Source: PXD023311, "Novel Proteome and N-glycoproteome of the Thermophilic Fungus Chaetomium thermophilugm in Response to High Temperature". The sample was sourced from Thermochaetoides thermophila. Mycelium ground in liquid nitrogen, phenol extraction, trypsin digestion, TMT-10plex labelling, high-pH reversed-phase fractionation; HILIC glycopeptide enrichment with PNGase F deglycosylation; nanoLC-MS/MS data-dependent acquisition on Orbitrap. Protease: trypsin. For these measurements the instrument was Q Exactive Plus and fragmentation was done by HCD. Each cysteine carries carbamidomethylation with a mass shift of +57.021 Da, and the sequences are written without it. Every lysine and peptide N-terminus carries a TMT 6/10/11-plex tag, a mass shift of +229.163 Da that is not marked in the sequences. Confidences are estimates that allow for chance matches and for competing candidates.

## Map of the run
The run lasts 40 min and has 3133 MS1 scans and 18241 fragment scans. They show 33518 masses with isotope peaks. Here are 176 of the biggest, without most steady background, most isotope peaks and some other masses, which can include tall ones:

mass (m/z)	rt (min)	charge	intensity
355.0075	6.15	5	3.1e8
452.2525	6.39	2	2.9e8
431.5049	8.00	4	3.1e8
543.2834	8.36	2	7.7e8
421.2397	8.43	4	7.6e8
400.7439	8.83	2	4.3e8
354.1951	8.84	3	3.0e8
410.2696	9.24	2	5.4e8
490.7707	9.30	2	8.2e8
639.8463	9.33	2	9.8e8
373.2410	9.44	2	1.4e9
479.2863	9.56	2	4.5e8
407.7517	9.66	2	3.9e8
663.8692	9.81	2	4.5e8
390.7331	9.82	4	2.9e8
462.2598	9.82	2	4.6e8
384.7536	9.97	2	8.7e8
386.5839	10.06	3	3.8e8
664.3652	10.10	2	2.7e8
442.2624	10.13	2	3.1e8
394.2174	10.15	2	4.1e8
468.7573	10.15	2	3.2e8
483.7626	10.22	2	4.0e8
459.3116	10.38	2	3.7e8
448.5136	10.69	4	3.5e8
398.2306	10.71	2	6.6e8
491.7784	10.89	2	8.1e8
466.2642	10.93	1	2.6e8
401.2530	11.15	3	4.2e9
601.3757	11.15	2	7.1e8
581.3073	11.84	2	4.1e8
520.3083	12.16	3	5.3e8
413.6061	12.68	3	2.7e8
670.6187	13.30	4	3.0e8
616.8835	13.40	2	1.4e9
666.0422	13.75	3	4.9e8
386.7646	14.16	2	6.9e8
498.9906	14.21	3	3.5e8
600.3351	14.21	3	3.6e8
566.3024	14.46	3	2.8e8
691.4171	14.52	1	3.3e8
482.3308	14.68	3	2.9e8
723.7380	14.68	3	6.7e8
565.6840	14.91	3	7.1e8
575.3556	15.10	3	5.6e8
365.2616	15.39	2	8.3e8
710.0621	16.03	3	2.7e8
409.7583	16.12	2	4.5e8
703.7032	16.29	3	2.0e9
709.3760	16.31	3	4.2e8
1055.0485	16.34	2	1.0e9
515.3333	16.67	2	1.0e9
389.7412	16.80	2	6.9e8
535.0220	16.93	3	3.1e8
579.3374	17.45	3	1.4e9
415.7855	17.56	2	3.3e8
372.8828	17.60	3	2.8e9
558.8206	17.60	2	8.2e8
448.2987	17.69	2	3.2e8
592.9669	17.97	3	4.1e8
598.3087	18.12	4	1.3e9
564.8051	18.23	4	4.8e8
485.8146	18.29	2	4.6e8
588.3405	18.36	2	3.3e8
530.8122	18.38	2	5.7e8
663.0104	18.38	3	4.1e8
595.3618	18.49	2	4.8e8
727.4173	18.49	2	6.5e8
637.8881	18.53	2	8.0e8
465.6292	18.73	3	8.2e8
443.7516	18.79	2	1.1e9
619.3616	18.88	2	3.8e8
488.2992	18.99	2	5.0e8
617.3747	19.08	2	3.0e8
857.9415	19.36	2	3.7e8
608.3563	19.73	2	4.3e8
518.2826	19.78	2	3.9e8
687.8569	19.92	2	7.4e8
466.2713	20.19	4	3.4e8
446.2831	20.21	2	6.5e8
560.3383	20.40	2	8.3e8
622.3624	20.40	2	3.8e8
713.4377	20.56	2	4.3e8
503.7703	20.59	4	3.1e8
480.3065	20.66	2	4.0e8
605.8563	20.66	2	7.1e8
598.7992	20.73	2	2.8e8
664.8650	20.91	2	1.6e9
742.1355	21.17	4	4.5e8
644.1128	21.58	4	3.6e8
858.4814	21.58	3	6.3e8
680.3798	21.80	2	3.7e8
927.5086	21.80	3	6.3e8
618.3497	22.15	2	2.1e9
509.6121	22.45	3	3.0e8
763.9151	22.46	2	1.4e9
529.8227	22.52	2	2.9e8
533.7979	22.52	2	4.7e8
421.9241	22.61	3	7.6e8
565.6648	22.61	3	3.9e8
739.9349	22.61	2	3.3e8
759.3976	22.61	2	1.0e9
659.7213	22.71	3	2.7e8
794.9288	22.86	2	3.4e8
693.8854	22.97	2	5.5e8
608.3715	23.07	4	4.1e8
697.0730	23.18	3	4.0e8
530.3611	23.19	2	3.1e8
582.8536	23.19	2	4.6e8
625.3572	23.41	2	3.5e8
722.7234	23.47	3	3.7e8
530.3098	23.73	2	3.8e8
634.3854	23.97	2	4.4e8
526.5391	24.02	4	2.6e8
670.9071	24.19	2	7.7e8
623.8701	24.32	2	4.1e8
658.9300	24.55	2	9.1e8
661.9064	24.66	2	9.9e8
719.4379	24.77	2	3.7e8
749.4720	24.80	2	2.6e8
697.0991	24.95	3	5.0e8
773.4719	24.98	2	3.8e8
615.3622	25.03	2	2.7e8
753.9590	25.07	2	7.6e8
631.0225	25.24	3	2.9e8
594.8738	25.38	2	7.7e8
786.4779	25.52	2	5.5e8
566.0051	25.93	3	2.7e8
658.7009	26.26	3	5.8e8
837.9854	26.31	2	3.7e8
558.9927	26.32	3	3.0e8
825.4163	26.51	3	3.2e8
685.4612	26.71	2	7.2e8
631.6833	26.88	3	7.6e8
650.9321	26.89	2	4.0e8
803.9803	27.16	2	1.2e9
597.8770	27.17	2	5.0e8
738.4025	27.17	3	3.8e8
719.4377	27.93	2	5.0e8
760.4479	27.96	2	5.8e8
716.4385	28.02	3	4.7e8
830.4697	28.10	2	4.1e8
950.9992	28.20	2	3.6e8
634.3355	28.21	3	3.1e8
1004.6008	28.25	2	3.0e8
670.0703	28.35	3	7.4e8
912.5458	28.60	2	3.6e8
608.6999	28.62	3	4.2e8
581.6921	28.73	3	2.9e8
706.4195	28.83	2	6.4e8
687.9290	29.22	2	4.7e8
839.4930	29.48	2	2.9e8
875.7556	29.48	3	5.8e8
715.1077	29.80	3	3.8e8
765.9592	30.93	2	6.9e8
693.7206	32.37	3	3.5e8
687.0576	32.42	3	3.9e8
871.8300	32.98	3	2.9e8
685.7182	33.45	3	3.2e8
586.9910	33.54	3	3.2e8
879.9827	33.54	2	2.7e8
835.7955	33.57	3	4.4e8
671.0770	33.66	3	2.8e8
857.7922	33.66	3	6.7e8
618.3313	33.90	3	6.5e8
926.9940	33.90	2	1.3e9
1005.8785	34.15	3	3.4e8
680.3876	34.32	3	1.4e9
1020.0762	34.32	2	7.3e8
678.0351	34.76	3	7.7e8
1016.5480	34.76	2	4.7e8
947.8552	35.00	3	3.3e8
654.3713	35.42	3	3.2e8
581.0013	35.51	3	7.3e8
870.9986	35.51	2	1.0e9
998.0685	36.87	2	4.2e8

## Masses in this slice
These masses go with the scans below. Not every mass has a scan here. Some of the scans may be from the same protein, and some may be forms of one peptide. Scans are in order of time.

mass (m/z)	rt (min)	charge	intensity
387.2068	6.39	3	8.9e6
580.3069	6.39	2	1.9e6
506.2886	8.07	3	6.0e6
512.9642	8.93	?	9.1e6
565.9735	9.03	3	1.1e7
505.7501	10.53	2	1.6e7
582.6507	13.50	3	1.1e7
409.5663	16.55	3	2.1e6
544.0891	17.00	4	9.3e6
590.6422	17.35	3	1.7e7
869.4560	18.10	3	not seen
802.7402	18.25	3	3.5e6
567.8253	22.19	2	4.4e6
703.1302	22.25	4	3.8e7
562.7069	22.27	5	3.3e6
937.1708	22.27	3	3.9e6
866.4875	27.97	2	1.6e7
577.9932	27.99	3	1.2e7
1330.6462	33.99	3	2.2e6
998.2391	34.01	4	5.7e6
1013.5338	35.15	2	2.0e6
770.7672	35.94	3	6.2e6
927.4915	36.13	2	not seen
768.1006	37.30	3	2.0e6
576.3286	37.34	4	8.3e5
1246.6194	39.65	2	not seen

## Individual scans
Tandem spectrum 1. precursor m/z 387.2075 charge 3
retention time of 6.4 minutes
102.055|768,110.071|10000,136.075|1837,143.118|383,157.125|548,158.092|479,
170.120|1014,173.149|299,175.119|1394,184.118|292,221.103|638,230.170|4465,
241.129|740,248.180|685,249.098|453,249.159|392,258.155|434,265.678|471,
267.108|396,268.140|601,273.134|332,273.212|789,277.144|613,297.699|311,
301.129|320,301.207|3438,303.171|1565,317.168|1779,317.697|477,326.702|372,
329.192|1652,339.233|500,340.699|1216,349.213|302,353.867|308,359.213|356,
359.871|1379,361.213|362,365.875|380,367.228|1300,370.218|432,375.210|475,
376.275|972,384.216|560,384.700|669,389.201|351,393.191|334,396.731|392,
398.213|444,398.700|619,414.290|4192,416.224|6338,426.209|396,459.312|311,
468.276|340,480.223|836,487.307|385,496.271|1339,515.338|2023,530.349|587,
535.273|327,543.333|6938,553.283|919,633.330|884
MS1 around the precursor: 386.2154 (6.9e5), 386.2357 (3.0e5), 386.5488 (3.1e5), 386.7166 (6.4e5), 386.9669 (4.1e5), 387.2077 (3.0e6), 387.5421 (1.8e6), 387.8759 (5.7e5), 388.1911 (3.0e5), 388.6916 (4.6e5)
Annotation:
imm. E: 102.055
imm. H: 110.071
y1-NH3: 158.092
y1: 175.119
cleaved tag: 230.170
internal EH-H2O: 249.098
y2-CH4SO: 258.155
internal EH: 267.108
a1: 273.212
b1: 301.207
y3-CH4SO: 329.192
b4^2: 340.699
precursor-CH4SO^3: 365.875
b5-H2O^2: 375.210
b5^2: 384.216
y3: 393.191
b2: 414.290
y4-CH4SO: 416.224
y4: 480.223
a3: 515.338
b3: 543.333
y5-CH4SO: 553.283
Suggested sequence: ALEHSAM[Oxidation]R, 99%

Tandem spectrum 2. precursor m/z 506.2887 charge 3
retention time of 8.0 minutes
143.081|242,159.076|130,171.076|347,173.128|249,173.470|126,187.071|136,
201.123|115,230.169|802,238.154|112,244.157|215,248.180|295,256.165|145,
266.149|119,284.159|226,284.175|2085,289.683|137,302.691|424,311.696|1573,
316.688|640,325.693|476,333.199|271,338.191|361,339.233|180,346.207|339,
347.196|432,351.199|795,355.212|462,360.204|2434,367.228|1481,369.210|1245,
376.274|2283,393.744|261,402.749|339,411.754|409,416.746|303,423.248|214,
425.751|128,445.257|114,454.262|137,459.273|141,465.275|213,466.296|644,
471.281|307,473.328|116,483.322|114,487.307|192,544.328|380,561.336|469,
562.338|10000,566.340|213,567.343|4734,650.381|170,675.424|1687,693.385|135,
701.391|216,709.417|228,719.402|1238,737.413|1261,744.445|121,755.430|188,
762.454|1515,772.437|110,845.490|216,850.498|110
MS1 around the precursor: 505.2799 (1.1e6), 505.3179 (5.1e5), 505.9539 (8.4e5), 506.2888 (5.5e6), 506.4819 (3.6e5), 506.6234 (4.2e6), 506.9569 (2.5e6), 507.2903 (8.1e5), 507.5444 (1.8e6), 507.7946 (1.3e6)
Annotation: no ion series assigned
Suggested sequence: no confident match

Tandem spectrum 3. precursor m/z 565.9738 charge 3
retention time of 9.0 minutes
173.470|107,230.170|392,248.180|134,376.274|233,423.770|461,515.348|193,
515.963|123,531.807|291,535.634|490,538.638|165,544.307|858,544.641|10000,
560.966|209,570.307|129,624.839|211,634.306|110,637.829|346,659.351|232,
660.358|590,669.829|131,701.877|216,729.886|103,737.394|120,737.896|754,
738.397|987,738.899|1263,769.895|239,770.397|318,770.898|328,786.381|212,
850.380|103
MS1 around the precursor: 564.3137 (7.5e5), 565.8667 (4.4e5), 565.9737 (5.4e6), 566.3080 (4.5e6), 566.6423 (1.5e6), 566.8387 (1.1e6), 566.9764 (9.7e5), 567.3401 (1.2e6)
Annotation:
cleaved tag: 230.170
y1: 376.274
y5^2: 423.770
y2-NH3: 515.348
y7^2: 531.807
precursor-CH4SO^3: 544.641
b4-CH4SO: 570.307
y9^2: 624.839
b4: 634.306
y10^2: 660.358
b6-CH4SO: 786.381
b6: 850.380
Suggested sequence: M[Oxidation]AGESESNLRK, 90%

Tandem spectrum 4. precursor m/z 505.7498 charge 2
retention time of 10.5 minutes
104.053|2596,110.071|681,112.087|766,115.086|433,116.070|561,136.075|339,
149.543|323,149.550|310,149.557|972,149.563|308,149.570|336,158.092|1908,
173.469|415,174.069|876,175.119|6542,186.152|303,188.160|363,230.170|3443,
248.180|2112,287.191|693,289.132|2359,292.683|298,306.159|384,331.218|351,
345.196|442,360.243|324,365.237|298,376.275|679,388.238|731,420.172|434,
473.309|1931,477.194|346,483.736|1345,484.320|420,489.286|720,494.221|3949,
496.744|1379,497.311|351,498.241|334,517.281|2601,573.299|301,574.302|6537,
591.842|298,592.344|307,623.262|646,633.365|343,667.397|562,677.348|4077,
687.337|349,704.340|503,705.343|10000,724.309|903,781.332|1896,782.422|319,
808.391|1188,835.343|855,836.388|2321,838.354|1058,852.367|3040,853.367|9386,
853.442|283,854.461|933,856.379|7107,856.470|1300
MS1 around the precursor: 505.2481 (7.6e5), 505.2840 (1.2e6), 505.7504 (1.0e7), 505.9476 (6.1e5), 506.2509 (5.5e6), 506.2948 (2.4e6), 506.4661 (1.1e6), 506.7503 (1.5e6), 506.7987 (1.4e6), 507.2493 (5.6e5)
Annotation:
imm. M: 104.053
imm. R-NH3: 112.087
y1-NH3: 158.092
y1: 175.119
cleaved tag: 230.170
b1: 287.191
y2-NH3: 289.132
y2: 306.159
a2: 360.243
b2: 388.238
y3-NH3: 420.172
y4-NH3: 477.194
a3: 489.286
y4: 494.221
precursor-H2O^2: 496.744
b3: 517.281
b4: 574.302
y5: 623.262
a5: 677.348
b5-H2O: 687.337
b5: 705.343
y6: 724.309
a6: 808.391
b6: 836.388
Suggested sequence: GTEGMMR, 99%

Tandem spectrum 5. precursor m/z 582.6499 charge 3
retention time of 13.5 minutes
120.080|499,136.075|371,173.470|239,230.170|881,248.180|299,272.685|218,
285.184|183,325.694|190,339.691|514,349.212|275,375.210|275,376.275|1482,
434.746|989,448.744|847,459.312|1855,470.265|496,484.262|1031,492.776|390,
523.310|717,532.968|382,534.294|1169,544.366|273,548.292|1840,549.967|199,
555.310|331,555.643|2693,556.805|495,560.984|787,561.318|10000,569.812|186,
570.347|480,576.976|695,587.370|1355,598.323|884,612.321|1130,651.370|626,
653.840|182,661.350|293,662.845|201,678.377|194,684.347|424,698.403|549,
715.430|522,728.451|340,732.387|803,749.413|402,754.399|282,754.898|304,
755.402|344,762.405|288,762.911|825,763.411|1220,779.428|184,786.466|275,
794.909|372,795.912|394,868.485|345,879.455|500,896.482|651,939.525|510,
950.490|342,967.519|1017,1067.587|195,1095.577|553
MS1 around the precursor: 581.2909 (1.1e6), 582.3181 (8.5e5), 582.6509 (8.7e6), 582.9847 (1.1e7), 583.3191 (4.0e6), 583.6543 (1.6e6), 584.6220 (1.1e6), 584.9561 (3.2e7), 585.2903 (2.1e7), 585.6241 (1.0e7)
Annotation:
imm. F: 120.080
imm. Y: 136.075
cleaved tag: 230.170
b3^2: 339.691
b4^2: 375.210
y1: 376.275
b5^2: 448.744
y2-CH4SO: 459.312
b6^2: 484.262
y2: 523.310
b7^2: 548.292
precursor-CH4SO^3: 561.318
precursor-NH3^3: 576.976
y3-CH4SO: 587.370
b8^2: 612.321
y3: 651.370
b3-NH3: 661.350
b3: 678.377
y4-CH4SO: 715.430
b4-NH3: 732.387
b4: 749.413
y4-NH3: 762.405
y4: 779.428
y5-CH4SO: 786.466
a5: 868.485
b5-NH3: 879.455
b5: 896.482
a6: 939.525
b6-NH3: 950.490
b6: 967.519
a7: 1067.587
b7: 1095.577
Suggested sequence: RYEAFAQQM[Oxidation]K, 99%

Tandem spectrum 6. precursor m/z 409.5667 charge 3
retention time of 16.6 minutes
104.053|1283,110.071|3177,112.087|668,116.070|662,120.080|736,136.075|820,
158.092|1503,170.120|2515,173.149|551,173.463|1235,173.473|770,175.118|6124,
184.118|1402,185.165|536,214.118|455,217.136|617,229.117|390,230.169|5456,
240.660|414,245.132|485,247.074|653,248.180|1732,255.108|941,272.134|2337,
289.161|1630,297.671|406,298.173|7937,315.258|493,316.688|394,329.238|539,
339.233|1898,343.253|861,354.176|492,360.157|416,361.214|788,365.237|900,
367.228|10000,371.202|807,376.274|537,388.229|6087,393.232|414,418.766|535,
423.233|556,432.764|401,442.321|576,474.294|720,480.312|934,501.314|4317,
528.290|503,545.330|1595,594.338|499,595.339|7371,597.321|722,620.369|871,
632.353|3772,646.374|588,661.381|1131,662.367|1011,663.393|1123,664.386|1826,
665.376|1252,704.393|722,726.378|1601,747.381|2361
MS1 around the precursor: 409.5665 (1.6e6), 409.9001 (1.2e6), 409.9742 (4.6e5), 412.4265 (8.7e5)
Annotation:
imm. M: 104.053
imm. H: 110.071
imm. R-NH3: 112.087
y1-NH3: 158.092
y1: 175.118
b1^2: 184.118
internal VN: 214.118
internal ML-CO: 217.136
internal LD: 229.117
cleaved tag: 230.169
b2^2: 240.660
internal ML: 245.132
internal DM: 247.074
y2-NH3: 272.134
y2: 289.161
b3^2: 298.173
a1: 339.233
internal LDM: 360.157
b1: 367.228
y3-NH3: 371.202
y3: 388.229
b2: 480.312
y4: 501.314
b3: 595.339
y5: 632.353
b4: 726.378
y6: 747.381
Suggested sequence: HLDMLVNR, 99%

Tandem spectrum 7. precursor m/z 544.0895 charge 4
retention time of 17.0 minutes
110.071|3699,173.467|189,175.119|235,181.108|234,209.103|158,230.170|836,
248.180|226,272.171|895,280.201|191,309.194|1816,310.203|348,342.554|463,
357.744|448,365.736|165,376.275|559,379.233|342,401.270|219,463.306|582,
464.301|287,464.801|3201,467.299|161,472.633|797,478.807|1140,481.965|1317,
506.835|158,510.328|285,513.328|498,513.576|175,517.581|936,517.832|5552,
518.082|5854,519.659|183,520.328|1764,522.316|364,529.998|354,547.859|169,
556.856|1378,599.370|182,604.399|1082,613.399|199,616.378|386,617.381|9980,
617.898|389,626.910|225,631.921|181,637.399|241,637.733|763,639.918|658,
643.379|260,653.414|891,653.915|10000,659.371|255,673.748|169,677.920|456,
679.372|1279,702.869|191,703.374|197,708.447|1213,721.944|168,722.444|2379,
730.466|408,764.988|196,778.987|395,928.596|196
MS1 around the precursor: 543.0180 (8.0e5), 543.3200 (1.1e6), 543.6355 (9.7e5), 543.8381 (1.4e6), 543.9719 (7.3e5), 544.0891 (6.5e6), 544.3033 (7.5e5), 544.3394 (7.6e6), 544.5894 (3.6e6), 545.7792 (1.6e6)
Annotation:
imm. H: 110.071
internal AH-CO: 181.108
internal AH: 209.103
cleaved tag: 230.170
y4^2: 309.194
y5^2: 365.736
y1: 376.275
internal PPIA: 379.233
y2: 463.306
b5^2: 464.801
b10^3: 481.965
b6^2: 513.328
b11^3: 519.659
y3: 520.328
y4-H2O: 599.370
y4: 617.381
b9^2: 653.915
b10^2: 722.444
y5: 730.466
b11^2: 778.987
b5: 928.596
Suggested sequence: GGINKPPIAHLPGSK, 99%

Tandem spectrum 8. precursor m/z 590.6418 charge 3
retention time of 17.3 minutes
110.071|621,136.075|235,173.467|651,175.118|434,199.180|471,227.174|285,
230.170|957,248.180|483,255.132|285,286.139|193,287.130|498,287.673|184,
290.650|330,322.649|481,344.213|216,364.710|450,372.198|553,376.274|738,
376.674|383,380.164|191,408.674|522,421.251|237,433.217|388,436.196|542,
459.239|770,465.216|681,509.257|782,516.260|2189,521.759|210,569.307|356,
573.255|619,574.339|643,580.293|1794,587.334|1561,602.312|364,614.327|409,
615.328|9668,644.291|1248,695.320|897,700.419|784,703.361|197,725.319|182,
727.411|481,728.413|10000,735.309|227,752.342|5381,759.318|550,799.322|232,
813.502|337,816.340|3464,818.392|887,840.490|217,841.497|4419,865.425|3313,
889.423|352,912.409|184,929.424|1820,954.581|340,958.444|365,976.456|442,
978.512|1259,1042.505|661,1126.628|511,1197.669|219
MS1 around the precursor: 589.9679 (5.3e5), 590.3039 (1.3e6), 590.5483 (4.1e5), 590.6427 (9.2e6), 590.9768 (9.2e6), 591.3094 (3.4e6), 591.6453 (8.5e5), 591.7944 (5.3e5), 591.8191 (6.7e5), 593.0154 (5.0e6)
Annotation:
imm. H: 110.071
y1: 175.118
internal IL-CO: 199.180
internal IL: 227.174
cleaved tag: 230.170
y4-CH4SO^2: 255.132
internal LGD: 286.139
y4^2: 287.130
y5-CH4SO^2: 290.650
y5^2: 322.649
b1: 344.213
y3-CH4SO: 372.198
y7-CH4SO^2: 376.674
y6^2: 380.164
y7^2: 408.674
y8-CH4SO^2: 433.217
y3: 436.196
b2: 459.239
y8^2: 465.216
y4-CH4SO: 509.257
b3: 516.260
y9^2: 521.759
precursor-CH4SO^3: 569.307
y4: 573.255
y5-CH4SO: 580.293
a4: 587.334
b4: 615.328
y5: 644.291
y6-CH4SO: 695.320
a5: 700.419
b5: 728.413
y7-CH4SO: 752.342
y6: 759.318
a6: 813.502
y7: 816.340
b6: 841.497
y8-CH4SO: 865.425
y8: 929.424
b7: 954.581
y9-CH4SO: 978.512
y9: 1042.505
b9: 1126.628
b10: 1197.669
Suggested sequence: NDGVILLGDAHNM[Oxidation]R, 99%

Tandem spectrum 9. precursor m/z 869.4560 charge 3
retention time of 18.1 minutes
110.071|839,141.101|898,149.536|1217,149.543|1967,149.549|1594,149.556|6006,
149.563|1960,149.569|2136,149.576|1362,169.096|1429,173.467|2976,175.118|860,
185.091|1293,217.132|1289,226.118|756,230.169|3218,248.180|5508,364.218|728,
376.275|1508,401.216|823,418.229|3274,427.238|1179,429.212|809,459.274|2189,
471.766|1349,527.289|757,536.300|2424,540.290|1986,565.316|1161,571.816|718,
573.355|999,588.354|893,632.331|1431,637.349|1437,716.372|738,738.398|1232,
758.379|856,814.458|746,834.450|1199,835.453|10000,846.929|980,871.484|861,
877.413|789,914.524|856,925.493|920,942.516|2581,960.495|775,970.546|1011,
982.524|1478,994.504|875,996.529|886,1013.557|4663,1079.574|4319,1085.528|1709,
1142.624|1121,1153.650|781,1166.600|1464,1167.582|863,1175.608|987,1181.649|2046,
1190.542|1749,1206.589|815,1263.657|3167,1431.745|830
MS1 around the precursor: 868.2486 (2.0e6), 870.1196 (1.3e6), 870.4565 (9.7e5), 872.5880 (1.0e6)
Annotation: no ion series assigned
Suggested sequence: none found

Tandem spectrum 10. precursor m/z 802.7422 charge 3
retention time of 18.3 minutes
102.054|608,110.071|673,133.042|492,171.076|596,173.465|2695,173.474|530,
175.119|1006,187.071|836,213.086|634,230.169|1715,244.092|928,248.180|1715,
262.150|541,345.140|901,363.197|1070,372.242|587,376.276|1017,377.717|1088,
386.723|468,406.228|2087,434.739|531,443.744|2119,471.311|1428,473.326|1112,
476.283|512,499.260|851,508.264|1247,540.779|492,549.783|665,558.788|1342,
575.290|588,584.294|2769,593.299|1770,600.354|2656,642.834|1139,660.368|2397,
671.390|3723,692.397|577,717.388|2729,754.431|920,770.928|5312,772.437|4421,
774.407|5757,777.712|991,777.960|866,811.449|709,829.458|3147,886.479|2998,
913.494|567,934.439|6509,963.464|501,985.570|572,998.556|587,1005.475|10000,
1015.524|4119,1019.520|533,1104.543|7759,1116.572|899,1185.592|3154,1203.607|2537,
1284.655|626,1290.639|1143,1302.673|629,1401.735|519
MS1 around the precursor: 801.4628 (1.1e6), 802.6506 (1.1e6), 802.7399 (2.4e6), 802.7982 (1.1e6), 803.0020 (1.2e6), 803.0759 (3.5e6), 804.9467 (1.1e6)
Annotation:
imm. E: 102.054
imm. C(cam): 133.042
y1: 175.119
internal GE: 187.071
cleaved tag: 230.169
internal GGE: 244.092
y2: 262.150
internal TGGE: 345.140
y3: 363.197
b2: 372.242
b3: 471.311
y4: 476.283
y12-H2O^2: 593.299
b4: 600.354
y6: 660.368
b5: 671.390
y7: 717.388
b6-H2O: 754.431
b6: 772.437
y8: 774.407
b7-H2O: 811.449
b7: 829.458
b8: 886.479
y9: 934.439
y10: 1005.475
b9: 1015.524
y11: 1104.543
b10: 1116.572
b11-H2O: 1185.592
b11: 1203.607
b12-H2O: 1284.655
y13: 1290.639
b12: 1302.673
b13: 1401.735
Suggested sequence: AAVEATGGETSVVACGGPSLTSR, 99%

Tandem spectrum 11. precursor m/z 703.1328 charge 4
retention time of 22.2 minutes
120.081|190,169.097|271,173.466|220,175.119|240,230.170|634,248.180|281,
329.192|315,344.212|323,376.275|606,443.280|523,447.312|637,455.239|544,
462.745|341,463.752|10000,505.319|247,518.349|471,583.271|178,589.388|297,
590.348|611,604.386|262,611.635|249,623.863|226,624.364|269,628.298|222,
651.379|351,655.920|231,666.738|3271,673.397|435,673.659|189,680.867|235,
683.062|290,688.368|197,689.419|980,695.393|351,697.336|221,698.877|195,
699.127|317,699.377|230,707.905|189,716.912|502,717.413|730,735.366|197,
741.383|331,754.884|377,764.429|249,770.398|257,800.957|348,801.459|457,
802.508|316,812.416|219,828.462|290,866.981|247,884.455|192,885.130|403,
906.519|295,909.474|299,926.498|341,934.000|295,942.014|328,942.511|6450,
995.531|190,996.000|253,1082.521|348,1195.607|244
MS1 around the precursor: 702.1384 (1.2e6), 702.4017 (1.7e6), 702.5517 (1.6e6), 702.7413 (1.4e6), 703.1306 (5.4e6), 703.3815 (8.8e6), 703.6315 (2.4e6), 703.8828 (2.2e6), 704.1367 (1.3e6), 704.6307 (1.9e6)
Annotation:
imm. F: 120.081
internal PA: 169.097
y1: 175.119
cleaved tag: 230.170
y3: 329.192
b1: 344.212
b2: 443.280
y8-NH3^2: 455.239
y8^2: 463.752
internal PEQLD: 583.271
b3: 590.348
y5-NH3: 628.298
b10^2: 651.379
b4: 689.419
precursor-NH3^4: 698.877
precursor-NH3^4 iso1: 699.127
precursor-NH3^4 iso2: 699.377
y6-NH3: 741.383
y13^2: 754.884
b12^2: 764.429
b5: 802.508
y7-NH3: 812.416
b13^2: 828.462
y8-NH3: 909.474
y8: 926.498
b15-NH3^2: 934.000
b15^2: 942.511
y18-NH3^2: 996.000
Suggested sequence: NVFVIGATNRPEQLDPALCRPGR, 99%

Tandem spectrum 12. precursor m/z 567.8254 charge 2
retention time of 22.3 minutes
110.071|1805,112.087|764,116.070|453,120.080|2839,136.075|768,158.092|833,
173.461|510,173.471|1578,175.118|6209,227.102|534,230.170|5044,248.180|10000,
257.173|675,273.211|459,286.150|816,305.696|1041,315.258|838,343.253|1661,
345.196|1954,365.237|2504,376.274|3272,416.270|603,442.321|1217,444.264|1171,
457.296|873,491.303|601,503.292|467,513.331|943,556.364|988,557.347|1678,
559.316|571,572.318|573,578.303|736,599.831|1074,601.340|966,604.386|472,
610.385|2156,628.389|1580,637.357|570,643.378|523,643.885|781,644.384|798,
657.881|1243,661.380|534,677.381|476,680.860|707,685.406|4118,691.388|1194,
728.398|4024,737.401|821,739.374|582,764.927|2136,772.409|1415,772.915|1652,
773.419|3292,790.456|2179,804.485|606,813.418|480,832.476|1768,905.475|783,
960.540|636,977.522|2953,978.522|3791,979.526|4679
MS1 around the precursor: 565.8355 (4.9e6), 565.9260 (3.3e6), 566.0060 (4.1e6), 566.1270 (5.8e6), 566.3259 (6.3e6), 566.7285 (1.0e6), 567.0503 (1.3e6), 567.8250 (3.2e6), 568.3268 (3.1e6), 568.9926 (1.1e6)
Annotation:
imm. R-NH3: 112.087
imm. F: 120.080
y1-NH3: 158.092
y1: 175.118
cleaved tag: 230.170
y2-NH3: 286.150
b1: 345.196
a2: 416.270
b2: 444.264
b3: 557.347
precursor-NH3^2: 559.316
y5: 578.303
b4: 628.389
b5: 685.406
y6: 691.388
y7-NH3: 773.419
y7: 790.456
a6: 804.485
b6: 832.476
b7: 960.540
Suggested sequence: DVLAGFQR, 99%

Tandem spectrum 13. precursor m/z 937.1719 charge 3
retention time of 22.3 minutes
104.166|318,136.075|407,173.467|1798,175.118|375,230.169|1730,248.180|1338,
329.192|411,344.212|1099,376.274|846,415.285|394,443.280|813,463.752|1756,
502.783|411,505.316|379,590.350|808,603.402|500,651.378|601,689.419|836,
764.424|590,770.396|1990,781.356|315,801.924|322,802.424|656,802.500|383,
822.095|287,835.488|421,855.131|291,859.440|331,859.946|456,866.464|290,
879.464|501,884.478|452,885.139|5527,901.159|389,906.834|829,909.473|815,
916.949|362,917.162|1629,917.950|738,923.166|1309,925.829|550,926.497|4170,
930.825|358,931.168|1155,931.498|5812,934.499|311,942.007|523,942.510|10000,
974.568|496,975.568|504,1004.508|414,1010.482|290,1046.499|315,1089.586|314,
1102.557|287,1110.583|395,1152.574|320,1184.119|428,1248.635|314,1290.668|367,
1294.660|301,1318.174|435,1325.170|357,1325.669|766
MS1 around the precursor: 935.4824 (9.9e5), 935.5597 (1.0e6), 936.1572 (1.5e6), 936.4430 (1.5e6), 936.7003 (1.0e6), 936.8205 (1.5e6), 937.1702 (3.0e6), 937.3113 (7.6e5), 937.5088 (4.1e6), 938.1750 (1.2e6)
Same neutral mass as scan 11, in a different charge state and at about the same time. Shared peaks include scan 11's b5, b10^2, b12^2, b15^2, y1, y3, y8 and y8^2.
Annotation:
y1: 175.118
cleaved tag: 230.169
y3: 329.192
b1: 344.212
a2: 415.285
b2: 443.280
y8^2: 463.752
b3: 590.350
b10^2: 651.378
b4: 689.419
b12^2: 764.424
b5: 802.500
y8-NH3: 909.473
y8: 926.497
precursor-H2O^3: 931.168
precursor-NH3^3: 931.498
b15^2: 942.510
y18^2: 1004.508
y20^2: 1110.583
y21^2: 1184.119
Suggested sequence: NVFVIGATNRPEQLDPALCRPGR, 90%

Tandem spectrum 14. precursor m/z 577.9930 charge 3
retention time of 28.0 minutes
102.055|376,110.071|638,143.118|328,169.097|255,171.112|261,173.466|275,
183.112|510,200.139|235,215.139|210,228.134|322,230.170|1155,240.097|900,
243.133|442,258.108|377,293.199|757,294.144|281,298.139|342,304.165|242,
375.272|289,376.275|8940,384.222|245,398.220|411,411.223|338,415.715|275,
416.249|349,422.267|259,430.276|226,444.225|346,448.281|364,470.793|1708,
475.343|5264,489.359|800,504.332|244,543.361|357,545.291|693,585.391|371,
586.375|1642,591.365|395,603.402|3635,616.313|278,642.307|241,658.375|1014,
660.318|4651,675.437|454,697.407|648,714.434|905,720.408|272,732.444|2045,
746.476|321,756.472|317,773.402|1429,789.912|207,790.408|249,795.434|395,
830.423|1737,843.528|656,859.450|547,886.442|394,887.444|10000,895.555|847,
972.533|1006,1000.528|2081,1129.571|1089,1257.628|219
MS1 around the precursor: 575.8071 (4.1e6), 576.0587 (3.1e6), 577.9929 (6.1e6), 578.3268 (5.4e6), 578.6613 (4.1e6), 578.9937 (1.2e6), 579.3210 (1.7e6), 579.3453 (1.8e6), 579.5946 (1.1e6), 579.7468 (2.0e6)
Annotation:
imm. E: 102.055
internal IG-CO: 143.118
internal IG: 171.112
internal QV-CO: 200.139
internal LE-CO: 215.139
internal QV: 228.134
cleaved tag: 230.170
internal EQ-H2O: 240.097
internal LE: 243.133
internal EQ: 258.108
y1: 376.275
b1: 416.249
y2: 475.343
b2: 545.291
y3-H2O: 585.391
y3-NH3: 586.375
y3: 603.402
b3-H2O: 642.307
b3: 660.318
y4-H2O: 714.434
y4: 732.444
b4: 773.402
b5: 830.423
a6: 859.450
b6: 887.444
a7: 972.533
b7: 1000.528
b8: 1129.571
b9: 1257.628
Suggested sequence: WEDIGGLEQVK, 99%

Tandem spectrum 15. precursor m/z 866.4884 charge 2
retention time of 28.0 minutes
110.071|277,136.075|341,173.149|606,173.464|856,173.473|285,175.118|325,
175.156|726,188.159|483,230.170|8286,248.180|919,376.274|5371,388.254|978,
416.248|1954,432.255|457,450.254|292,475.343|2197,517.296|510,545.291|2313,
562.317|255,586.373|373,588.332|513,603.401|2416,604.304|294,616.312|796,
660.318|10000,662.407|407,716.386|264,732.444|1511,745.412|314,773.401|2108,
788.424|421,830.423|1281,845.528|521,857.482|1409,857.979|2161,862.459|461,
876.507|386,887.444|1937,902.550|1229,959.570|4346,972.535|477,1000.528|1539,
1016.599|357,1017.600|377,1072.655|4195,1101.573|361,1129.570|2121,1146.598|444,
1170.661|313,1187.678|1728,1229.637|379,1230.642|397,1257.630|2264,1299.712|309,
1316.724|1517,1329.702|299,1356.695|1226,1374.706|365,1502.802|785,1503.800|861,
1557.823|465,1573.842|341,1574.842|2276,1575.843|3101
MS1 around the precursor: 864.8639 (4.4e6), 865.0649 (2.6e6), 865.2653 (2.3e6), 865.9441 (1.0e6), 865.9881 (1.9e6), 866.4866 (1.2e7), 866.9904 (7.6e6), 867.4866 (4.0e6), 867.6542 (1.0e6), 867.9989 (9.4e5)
Same neutral mass as scan 14, in a different charge state and at about the same time. Shared peaks include scan 14's b6, b7, b8, b9, y1, y2, y3 and y4.
Annotation:
cleaved tag: 230.170
y1: 376.274
a1: 388.254
b1: 416.248
y2: 475.343
a2: 517.296
b2: 545.291
y3-NH3: 586.373
y3: 603.401
b3: 660.318
y4: 732.444
a4: 745.412
b4: 773.401
b5: 830.423
y5: 845.528
precursor-H2O^2: 857.482
precursor-NH3^2: 857.979
b6: 887.444
y6: 902.550
y7: 959.570
a7: 972.535
b7: 1000.528
y8: 1072.655
a8: 1101.573
b8: 1129.570
y9-NH3: 1170.661
y9: 1187.678
a9: 1229.637
a9 iso1: 1230.642
b9: 1257.630
y10: 1316.724
b10: 1356.695
Suggested sequence: WEDIGGLEQVK, 99%

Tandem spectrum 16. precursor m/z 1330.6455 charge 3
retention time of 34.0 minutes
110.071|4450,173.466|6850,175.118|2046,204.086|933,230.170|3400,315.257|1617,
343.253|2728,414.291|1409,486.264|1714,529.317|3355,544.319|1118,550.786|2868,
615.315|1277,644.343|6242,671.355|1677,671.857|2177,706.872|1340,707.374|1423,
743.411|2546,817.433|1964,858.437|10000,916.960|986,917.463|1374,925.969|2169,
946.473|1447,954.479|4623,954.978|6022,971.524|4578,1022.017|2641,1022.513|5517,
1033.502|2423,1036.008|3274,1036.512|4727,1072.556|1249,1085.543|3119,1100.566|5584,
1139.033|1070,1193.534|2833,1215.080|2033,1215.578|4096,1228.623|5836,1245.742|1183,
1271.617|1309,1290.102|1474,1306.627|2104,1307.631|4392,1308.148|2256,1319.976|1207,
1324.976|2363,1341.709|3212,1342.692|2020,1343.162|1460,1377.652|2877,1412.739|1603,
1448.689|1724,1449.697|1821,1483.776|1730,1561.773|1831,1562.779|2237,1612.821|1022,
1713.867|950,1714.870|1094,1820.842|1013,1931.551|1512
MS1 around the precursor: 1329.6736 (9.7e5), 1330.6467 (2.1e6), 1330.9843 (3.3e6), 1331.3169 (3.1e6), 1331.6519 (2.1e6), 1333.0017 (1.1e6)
Annotation:
imm. H: 110.071
y1: 175.118
cleaved tag: 230.170
a1: 315.257
b1: 343.253
b2: 414.291
b3: 529.317
y4: 544.319
b4: 644.343
b5: 743.411
y7: 817.433
b6: 858.437
b15-H2O^2: 916.960
b15-NH3^2: 917.463
b15^2: 925.969
y8: 946.473
b16^2: 954.479
b16^2 iso1: 954.978
b7: 971.524
y9: 1033.502
b17^2: 1036.008
b17^2 iso1: 1036.512
b18^2: 1085.543
b8: 1100.566
y21^2: 1139.033
y10: 1193.534
b21^2: 1215.080
b21^2 iso1: 1215.578
b9: 1228.623
b22^2: 1271.617
y11: 1306.627
precursor-NH3^3: 1324.976
b10: 1341.709
y12: 1377.652
b11: 1412.739
y13: 1448.689
y13 iso1: 1449.697
b12: 1483.776
y14: 1561.773
y14 iso1: 1562.779
b13: 1612.821
b14: 1713.867
b14 iso1: 1714.870
y17: 1820.842
Suggested sequence: LADDVDLEQIAAETHGYVGSDLAALCSEAAMQQIR, 99%

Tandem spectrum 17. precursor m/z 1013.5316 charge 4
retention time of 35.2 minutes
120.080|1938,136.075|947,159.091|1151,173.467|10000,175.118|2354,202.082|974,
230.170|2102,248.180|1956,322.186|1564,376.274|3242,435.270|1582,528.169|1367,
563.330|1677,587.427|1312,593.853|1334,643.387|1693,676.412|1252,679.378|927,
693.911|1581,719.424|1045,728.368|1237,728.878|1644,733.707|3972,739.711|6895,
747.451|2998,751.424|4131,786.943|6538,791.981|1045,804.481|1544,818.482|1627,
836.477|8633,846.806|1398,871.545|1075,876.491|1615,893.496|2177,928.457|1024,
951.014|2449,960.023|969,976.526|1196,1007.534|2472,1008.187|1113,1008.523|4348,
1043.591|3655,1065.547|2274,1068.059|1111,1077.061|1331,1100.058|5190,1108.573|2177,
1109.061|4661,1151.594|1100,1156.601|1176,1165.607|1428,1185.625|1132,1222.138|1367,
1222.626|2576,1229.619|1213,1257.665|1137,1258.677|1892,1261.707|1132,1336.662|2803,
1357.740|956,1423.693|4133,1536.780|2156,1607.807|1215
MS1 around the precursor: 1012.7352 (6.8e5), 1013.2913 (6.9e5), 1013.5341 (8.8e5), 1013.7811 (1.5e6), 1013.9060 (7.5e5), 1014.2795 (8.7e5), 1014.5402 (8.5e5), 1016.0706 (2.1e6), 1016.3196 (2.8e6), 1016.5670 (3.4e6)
Annotation:
imm. F: 120.080
y1: 175.118
internal NS: 202.082
cleaved tag: 230.170
y2: 322.186
y3: 435.270
y4: 563.330
b1: 587.427
b6^2: 593.853
b7^2: 643.387
y5: 676.412
b8^2: 693.911
y6: 747.451
b9^2: 751.424
b10^2: 786.943
b11^2: 836.477
y7: 876.491
b12^2: 893.496
b13^2: 951.014
y8: 1007.534
b14^2: 1008.523
b15^2: 1065.547
b16-H2O^2: 1100.058
y9: 1108.573
b16^2: 1109.061
b17-H2O^2: 1156.601
b17^2: 1165.607
b18^2: 1222.138
y10: 1222.626
b19^2: 1257.665
y11: 1336.662
y12: 1423.693
y13: 1536.780
y14: 1607.807
Suggested sequence: KPNQLM[Oxidation]VTDAVNDDNSIIALSNNTMEALQLFR at M+1, 99%

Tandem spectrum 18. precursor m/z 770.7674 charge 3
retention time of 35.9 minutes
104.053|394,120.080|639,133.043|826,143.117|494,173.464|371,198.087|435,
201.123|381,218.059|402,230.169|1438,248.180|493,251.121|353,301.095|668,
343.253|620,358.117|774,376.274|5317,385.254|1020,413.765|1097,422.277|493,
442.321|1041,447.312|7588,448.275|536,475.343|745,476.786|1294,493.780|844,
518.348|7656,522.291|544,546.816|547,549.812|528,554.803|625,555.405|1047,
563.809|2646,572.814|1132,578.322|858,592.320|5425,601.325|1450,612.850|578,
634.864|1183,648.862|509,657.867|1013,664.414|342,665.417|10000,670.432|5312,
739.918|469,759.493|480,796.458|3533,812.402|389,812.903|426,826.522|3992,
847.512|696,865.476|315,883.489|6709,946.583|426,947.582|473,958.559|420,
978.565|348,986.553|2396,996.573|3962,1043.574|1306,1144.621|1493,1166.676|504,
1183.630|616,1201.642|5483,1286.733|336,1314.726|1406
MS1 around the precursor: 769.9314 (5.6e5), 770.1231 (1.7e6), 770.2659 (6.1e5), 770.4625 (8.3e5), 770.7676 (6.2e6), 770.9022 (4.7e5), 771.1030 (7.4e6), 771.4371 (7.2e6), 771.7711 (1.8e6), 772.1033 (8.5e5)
Annotation:
imm. M: 104.053
imm. F: 120.080
imm. C(cam): 133.043
internal LS: 201.123
internal GC: 218.059
cleaved tag: 230.169
b1: 343.253
y1: 376.274
b2: 442.321
y2: 447.312
y3: 518.348
y8-NH3^2: 546.816
b3: 555.405
y4: 665.417
b4: 670.432
y5: 796.458
b6: 826.522
y6-H2O: 865.476
y6: 883.489
a7: 958.559
y7-H2O: 978.565
b7: 986.553
y7: 996.573
b8: 1043.574
b9: 1144.621
y9: 1166.676
b10-H2O: 1183.630
b10: 1201.642
a11: 1286.733
b11: 1314.726
Suggested sequence: IVLDVGCGTGILSMFAAK, 99%

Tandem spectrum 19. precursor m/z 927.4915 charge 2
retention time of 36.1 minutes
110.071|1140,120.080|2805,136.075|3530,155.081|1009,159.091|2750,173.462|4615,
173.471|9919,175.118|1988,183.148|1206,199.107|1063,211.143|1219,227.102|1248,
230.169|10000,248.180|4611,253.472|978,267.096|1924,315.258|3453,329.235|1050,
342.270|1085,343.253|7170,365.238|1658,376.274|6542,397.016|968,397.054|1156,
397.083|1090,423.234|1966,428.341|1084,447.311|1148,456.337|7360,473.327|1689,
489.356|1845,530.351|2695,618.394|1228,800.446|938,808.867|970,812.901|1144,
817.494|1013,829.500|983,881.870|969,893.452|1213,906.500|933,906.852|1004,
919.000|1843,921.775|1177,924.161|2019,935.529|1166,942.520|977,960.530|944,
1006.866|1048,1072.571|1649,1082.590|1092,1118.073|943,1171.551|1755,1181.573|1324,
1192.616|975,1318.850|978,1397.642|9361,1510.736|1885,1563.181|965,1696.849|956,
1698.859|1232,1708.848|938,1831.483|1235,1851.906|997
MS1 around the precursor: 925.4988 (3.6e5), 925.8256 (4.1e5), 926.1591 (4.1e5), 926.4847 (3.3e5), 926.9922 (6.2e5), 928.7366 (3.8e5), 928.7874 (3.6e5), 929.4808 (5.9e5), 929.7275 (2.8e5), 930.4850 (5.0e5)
Annotation: no ion series assigned
Suggested sequence: no peptide assigned

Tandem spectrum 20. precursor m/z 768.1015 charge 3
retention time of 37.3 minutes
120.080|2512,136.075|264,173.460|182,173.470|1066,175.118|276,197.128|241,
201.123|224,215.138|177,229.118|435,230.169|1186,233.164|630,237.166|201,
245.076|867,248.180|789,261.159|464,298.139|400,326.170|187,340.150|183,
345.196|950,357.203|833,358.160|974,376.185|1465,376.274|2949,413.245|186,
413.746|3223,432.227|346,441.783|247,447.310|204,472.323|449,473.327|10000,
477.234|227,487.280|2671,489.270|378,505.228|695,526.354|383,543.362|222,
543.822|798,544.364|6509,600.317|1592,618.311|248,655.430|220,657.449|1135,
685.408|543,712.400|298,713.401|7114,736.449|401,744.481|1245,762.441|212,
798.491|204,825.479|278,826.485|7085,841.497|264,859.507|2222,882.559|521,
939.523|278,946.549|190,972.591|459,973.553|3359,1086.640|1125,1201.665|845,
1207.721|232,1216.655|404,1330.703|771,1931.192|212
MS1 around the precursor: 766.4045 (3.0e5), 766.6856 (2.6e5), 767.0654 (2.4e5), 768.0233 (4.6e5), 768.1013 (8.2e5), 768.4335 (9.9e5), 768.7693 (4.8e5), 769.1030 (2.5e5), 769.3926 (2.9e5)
Annotation:
imm. F: 120.080
internal SI: 201.123
internal ID: 229.118
cleaved tag: 230.169
internal IF-CO: 233.164
y2^2: 237.166
internal DE: 245.076
internal IF: 261.159
internal IDE-H2O: 340.150
b1: 345.196
internal IDE: 358.160
internal FID: 376.185
y1: 376.274
b2: 432.227
y2: 473.327
internal IFID: 489.270
internal FIDE: 505.228
y3-H2O: 526.354
y3: 544.364
b4: 600.317
y4: 657.449
a5: 685.408
b5: 713.401
y5: 744.481
a6: 798.491
b6: 826.485
y6-H2O: 841.497
y6: 859.507
y7: 972.591
b7: 973.553
b8: 1086.640
b9: 1201.665
y9: 1216.655
b10: 1330.703
Suggested sequence: N[Deamidated]SPAIIFIDEIDSIAPK, 99%

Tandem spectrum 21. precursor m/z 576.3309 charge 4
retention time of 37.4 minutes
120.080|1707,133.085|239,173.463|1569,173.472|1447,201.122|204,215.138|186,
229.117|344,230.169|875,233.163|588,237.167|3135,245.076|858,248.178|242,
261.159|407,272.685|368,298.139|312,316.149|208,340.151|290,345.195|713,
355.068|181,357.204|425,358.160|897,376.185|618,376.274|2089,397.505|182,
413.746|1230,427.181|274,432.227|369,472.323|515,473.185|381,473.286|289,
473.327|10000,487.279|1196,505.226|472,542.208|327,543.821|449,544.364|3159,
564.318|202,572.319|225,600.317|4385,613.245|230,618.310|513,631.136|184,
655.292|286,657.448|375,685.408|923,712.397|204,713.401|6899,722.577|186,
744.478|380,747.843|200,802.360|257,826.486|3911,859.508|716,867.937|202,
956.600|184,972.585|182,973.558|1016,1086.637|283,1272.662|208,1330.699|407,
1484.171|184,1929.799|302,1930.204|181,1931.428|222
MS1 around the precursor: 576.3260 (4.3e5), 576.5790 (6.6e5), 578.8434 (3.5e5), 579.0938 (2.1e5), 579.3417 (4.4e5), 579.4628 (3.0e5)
Same neutral mass as scan 20, in a different charge state and at about the same time. Shared peaks include that scan's y1, y2, y2^2, y3, y4, y5, y6 and y7.
Annotation:
imm. F: 120.080
internal SI: 201.122
internal ID: 229.117
cleaved tag: 230.169
internal IF-CO: 233.163
y2^2: 237.167
internal DE: 245.076
internal IF: 261.159
y3^2: 272.685
internal IDS-H2O: 298.139
internal IDS: 316.149
internal IDE-H2O: 340.151
b1: 345.195
internal IDE: 358.160
internal FID: 376.185
y1: 376.274
b2: 432.227
internal DEID: 473.185
y2: 473.327
internal FIDE: 505.226
y3: 544.364
a4: 572.319
b4: 600.317
y4: 657.448
a5: 685.408
b5: 713.401
y5: 744.478
b6: 826.486
y6: 859.508
y7: 972.585
b7: 973.558
b8: 1086.637
b10: 1330.699
Suggested sequence: N[Deamidated]SPAIIFIDEIDSIAPK, 90%

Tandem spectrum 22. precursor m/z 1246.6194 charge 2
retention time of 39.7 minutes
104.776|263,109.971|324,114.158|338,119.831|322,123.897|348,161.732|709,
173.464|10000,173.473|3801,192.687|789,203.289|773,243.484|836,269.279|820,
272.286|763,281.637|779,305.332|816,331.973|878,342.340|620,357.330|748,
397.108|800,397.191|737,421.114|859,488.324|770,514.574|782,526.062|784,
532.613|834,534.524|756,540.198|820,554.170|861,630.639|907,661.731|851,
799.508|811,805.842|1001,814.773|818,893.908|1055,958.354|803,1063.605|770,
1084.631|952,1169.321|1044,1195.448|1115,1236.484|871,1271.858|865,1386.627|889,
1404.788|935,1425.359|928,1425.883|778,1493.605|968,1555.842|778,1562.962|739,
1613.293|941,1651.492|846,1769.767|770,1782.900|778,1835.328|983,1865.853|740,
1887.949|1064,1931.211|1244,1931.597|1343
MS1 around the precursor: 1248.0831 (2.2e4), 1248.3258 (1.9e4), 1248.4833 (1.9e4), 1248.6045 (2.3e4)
Annotation: no ion series assigned
Suggested sequence: not identified

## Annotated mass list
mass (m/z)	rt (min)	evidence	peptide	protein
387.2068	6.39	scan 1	ALEHSAM[Oxidation]R	CTP synthase (G0RXU2)
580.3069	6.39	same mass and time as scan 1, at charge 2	ALEHSAM[Oxidation]R	CTP synthase (G0RXU2)
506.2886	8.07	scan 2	no label	-
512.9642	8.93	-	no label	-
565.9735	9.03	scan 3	M[Oxidation]AGESESNLRK	Putative cell division control protein (G0S6Y2)
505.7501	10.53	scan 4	GTEGMMR	CTP synthase (G0RXU2)
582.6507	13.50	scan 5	RYEAFAQQM[Oxidation]K	Putative cell division control protein (G0S6Y2)
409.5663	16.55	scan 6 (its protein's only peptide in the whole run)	HLDMLVNR	Lysyl-tRNA synthetase (G0SHW1) (rests on one peptide)
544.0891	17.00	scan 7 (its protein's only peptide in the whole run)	GGINKPPIAHLPGSK	Chromatin assembly factor 1-like protein (G0SD74) (rests on one peptide)
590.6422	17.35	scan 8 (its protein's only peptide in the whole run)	NDGVILLGDAHNM[Oxidation]R	Squalene monooxygenase (G0S5A1) (rests on one peptide)
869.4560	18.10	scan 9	no label	-
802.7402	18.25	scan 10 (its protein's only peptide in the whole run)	AAVEATGGETSVVACGGPSLTSR	ferric-chelate reductase (NADPH) (G0S8Q2) (rests on one peptide)
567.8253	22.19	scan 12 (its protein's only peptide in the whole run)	DVLAGFQR	Importin N-terminal domain-containing protein (G0SCX4) (rests on one peptide)
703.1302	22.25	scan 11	NVFVIGATNRPEQLDPALCRPGR	Putative cell division control protein (G0S6Y2)
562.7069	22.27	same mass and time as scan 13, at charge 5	NVFVIGATNRPEQLDPALCRPGR	Putative cell division control protein (G0S6Y2)
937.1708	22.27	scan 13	NVFVIGATNRPEQLDPALCRPGR	Putative cell division control protein (G0S6Y2)
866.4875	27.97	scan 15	WEDIGGLEQVK	Putative cell division control protein (G0S6Y2)
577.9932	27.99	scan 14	WEDIGGLEQVK	Putative cell division control protein (G0S6Y2)
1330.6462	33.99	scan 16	LADDVDLEQIAAETHGYVGSDLAALCSEAAMQQIR	Putative cell division control protein (G0S6Y2)
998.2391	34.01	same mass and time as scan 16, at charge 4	LADDVDLEQIAAETHGYVGSDLAALCSEAAMQQIR	Putative cell division control protein (G0S6Y2)
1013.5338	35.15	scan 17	KPNQLM[Oxidation]VTDAVNDDNSIIALSNNTMEALQLFR at M+1	Putative cell division control protein (G0S6Y2)
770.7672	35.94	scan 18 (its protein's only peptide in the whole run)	IVLDVGCGTGILSMFAAK	type I protein arginine methyltransferase (G0SDS0) (rests on one peptide)
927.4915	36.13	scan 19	no label	-
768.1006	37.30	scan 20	N[Deamidated]SPAIIFIDEIDSIAPK	Putative cell division control protein (G0S6Y2)
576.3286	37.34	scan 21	N[Deamidated]SPAIIFIDEIDSIAPK	Putative cell division control protein (G0S6Y2)
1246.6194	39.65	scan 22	no label	-

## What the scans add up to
- Scans 1 and 4: 2 peptides of CTP synthase (CTHT_0000390, G0RXU2, Chaetomium thermophilum). These scans cover residues 323-330 and 381-387 of its 580 residues.
- Scans 3, 5, 11, 13, 14, 15, 16, 17, 20 and 21: 7 peptides of Putative cell division control protein (CTHT_0027280, G0S6Y2, Chaetomium thermophilum). These scans cover residues 38-69, 294-304, 312-328, 406-440, 493-503, 633-655 and 772-781 of its 819 residues.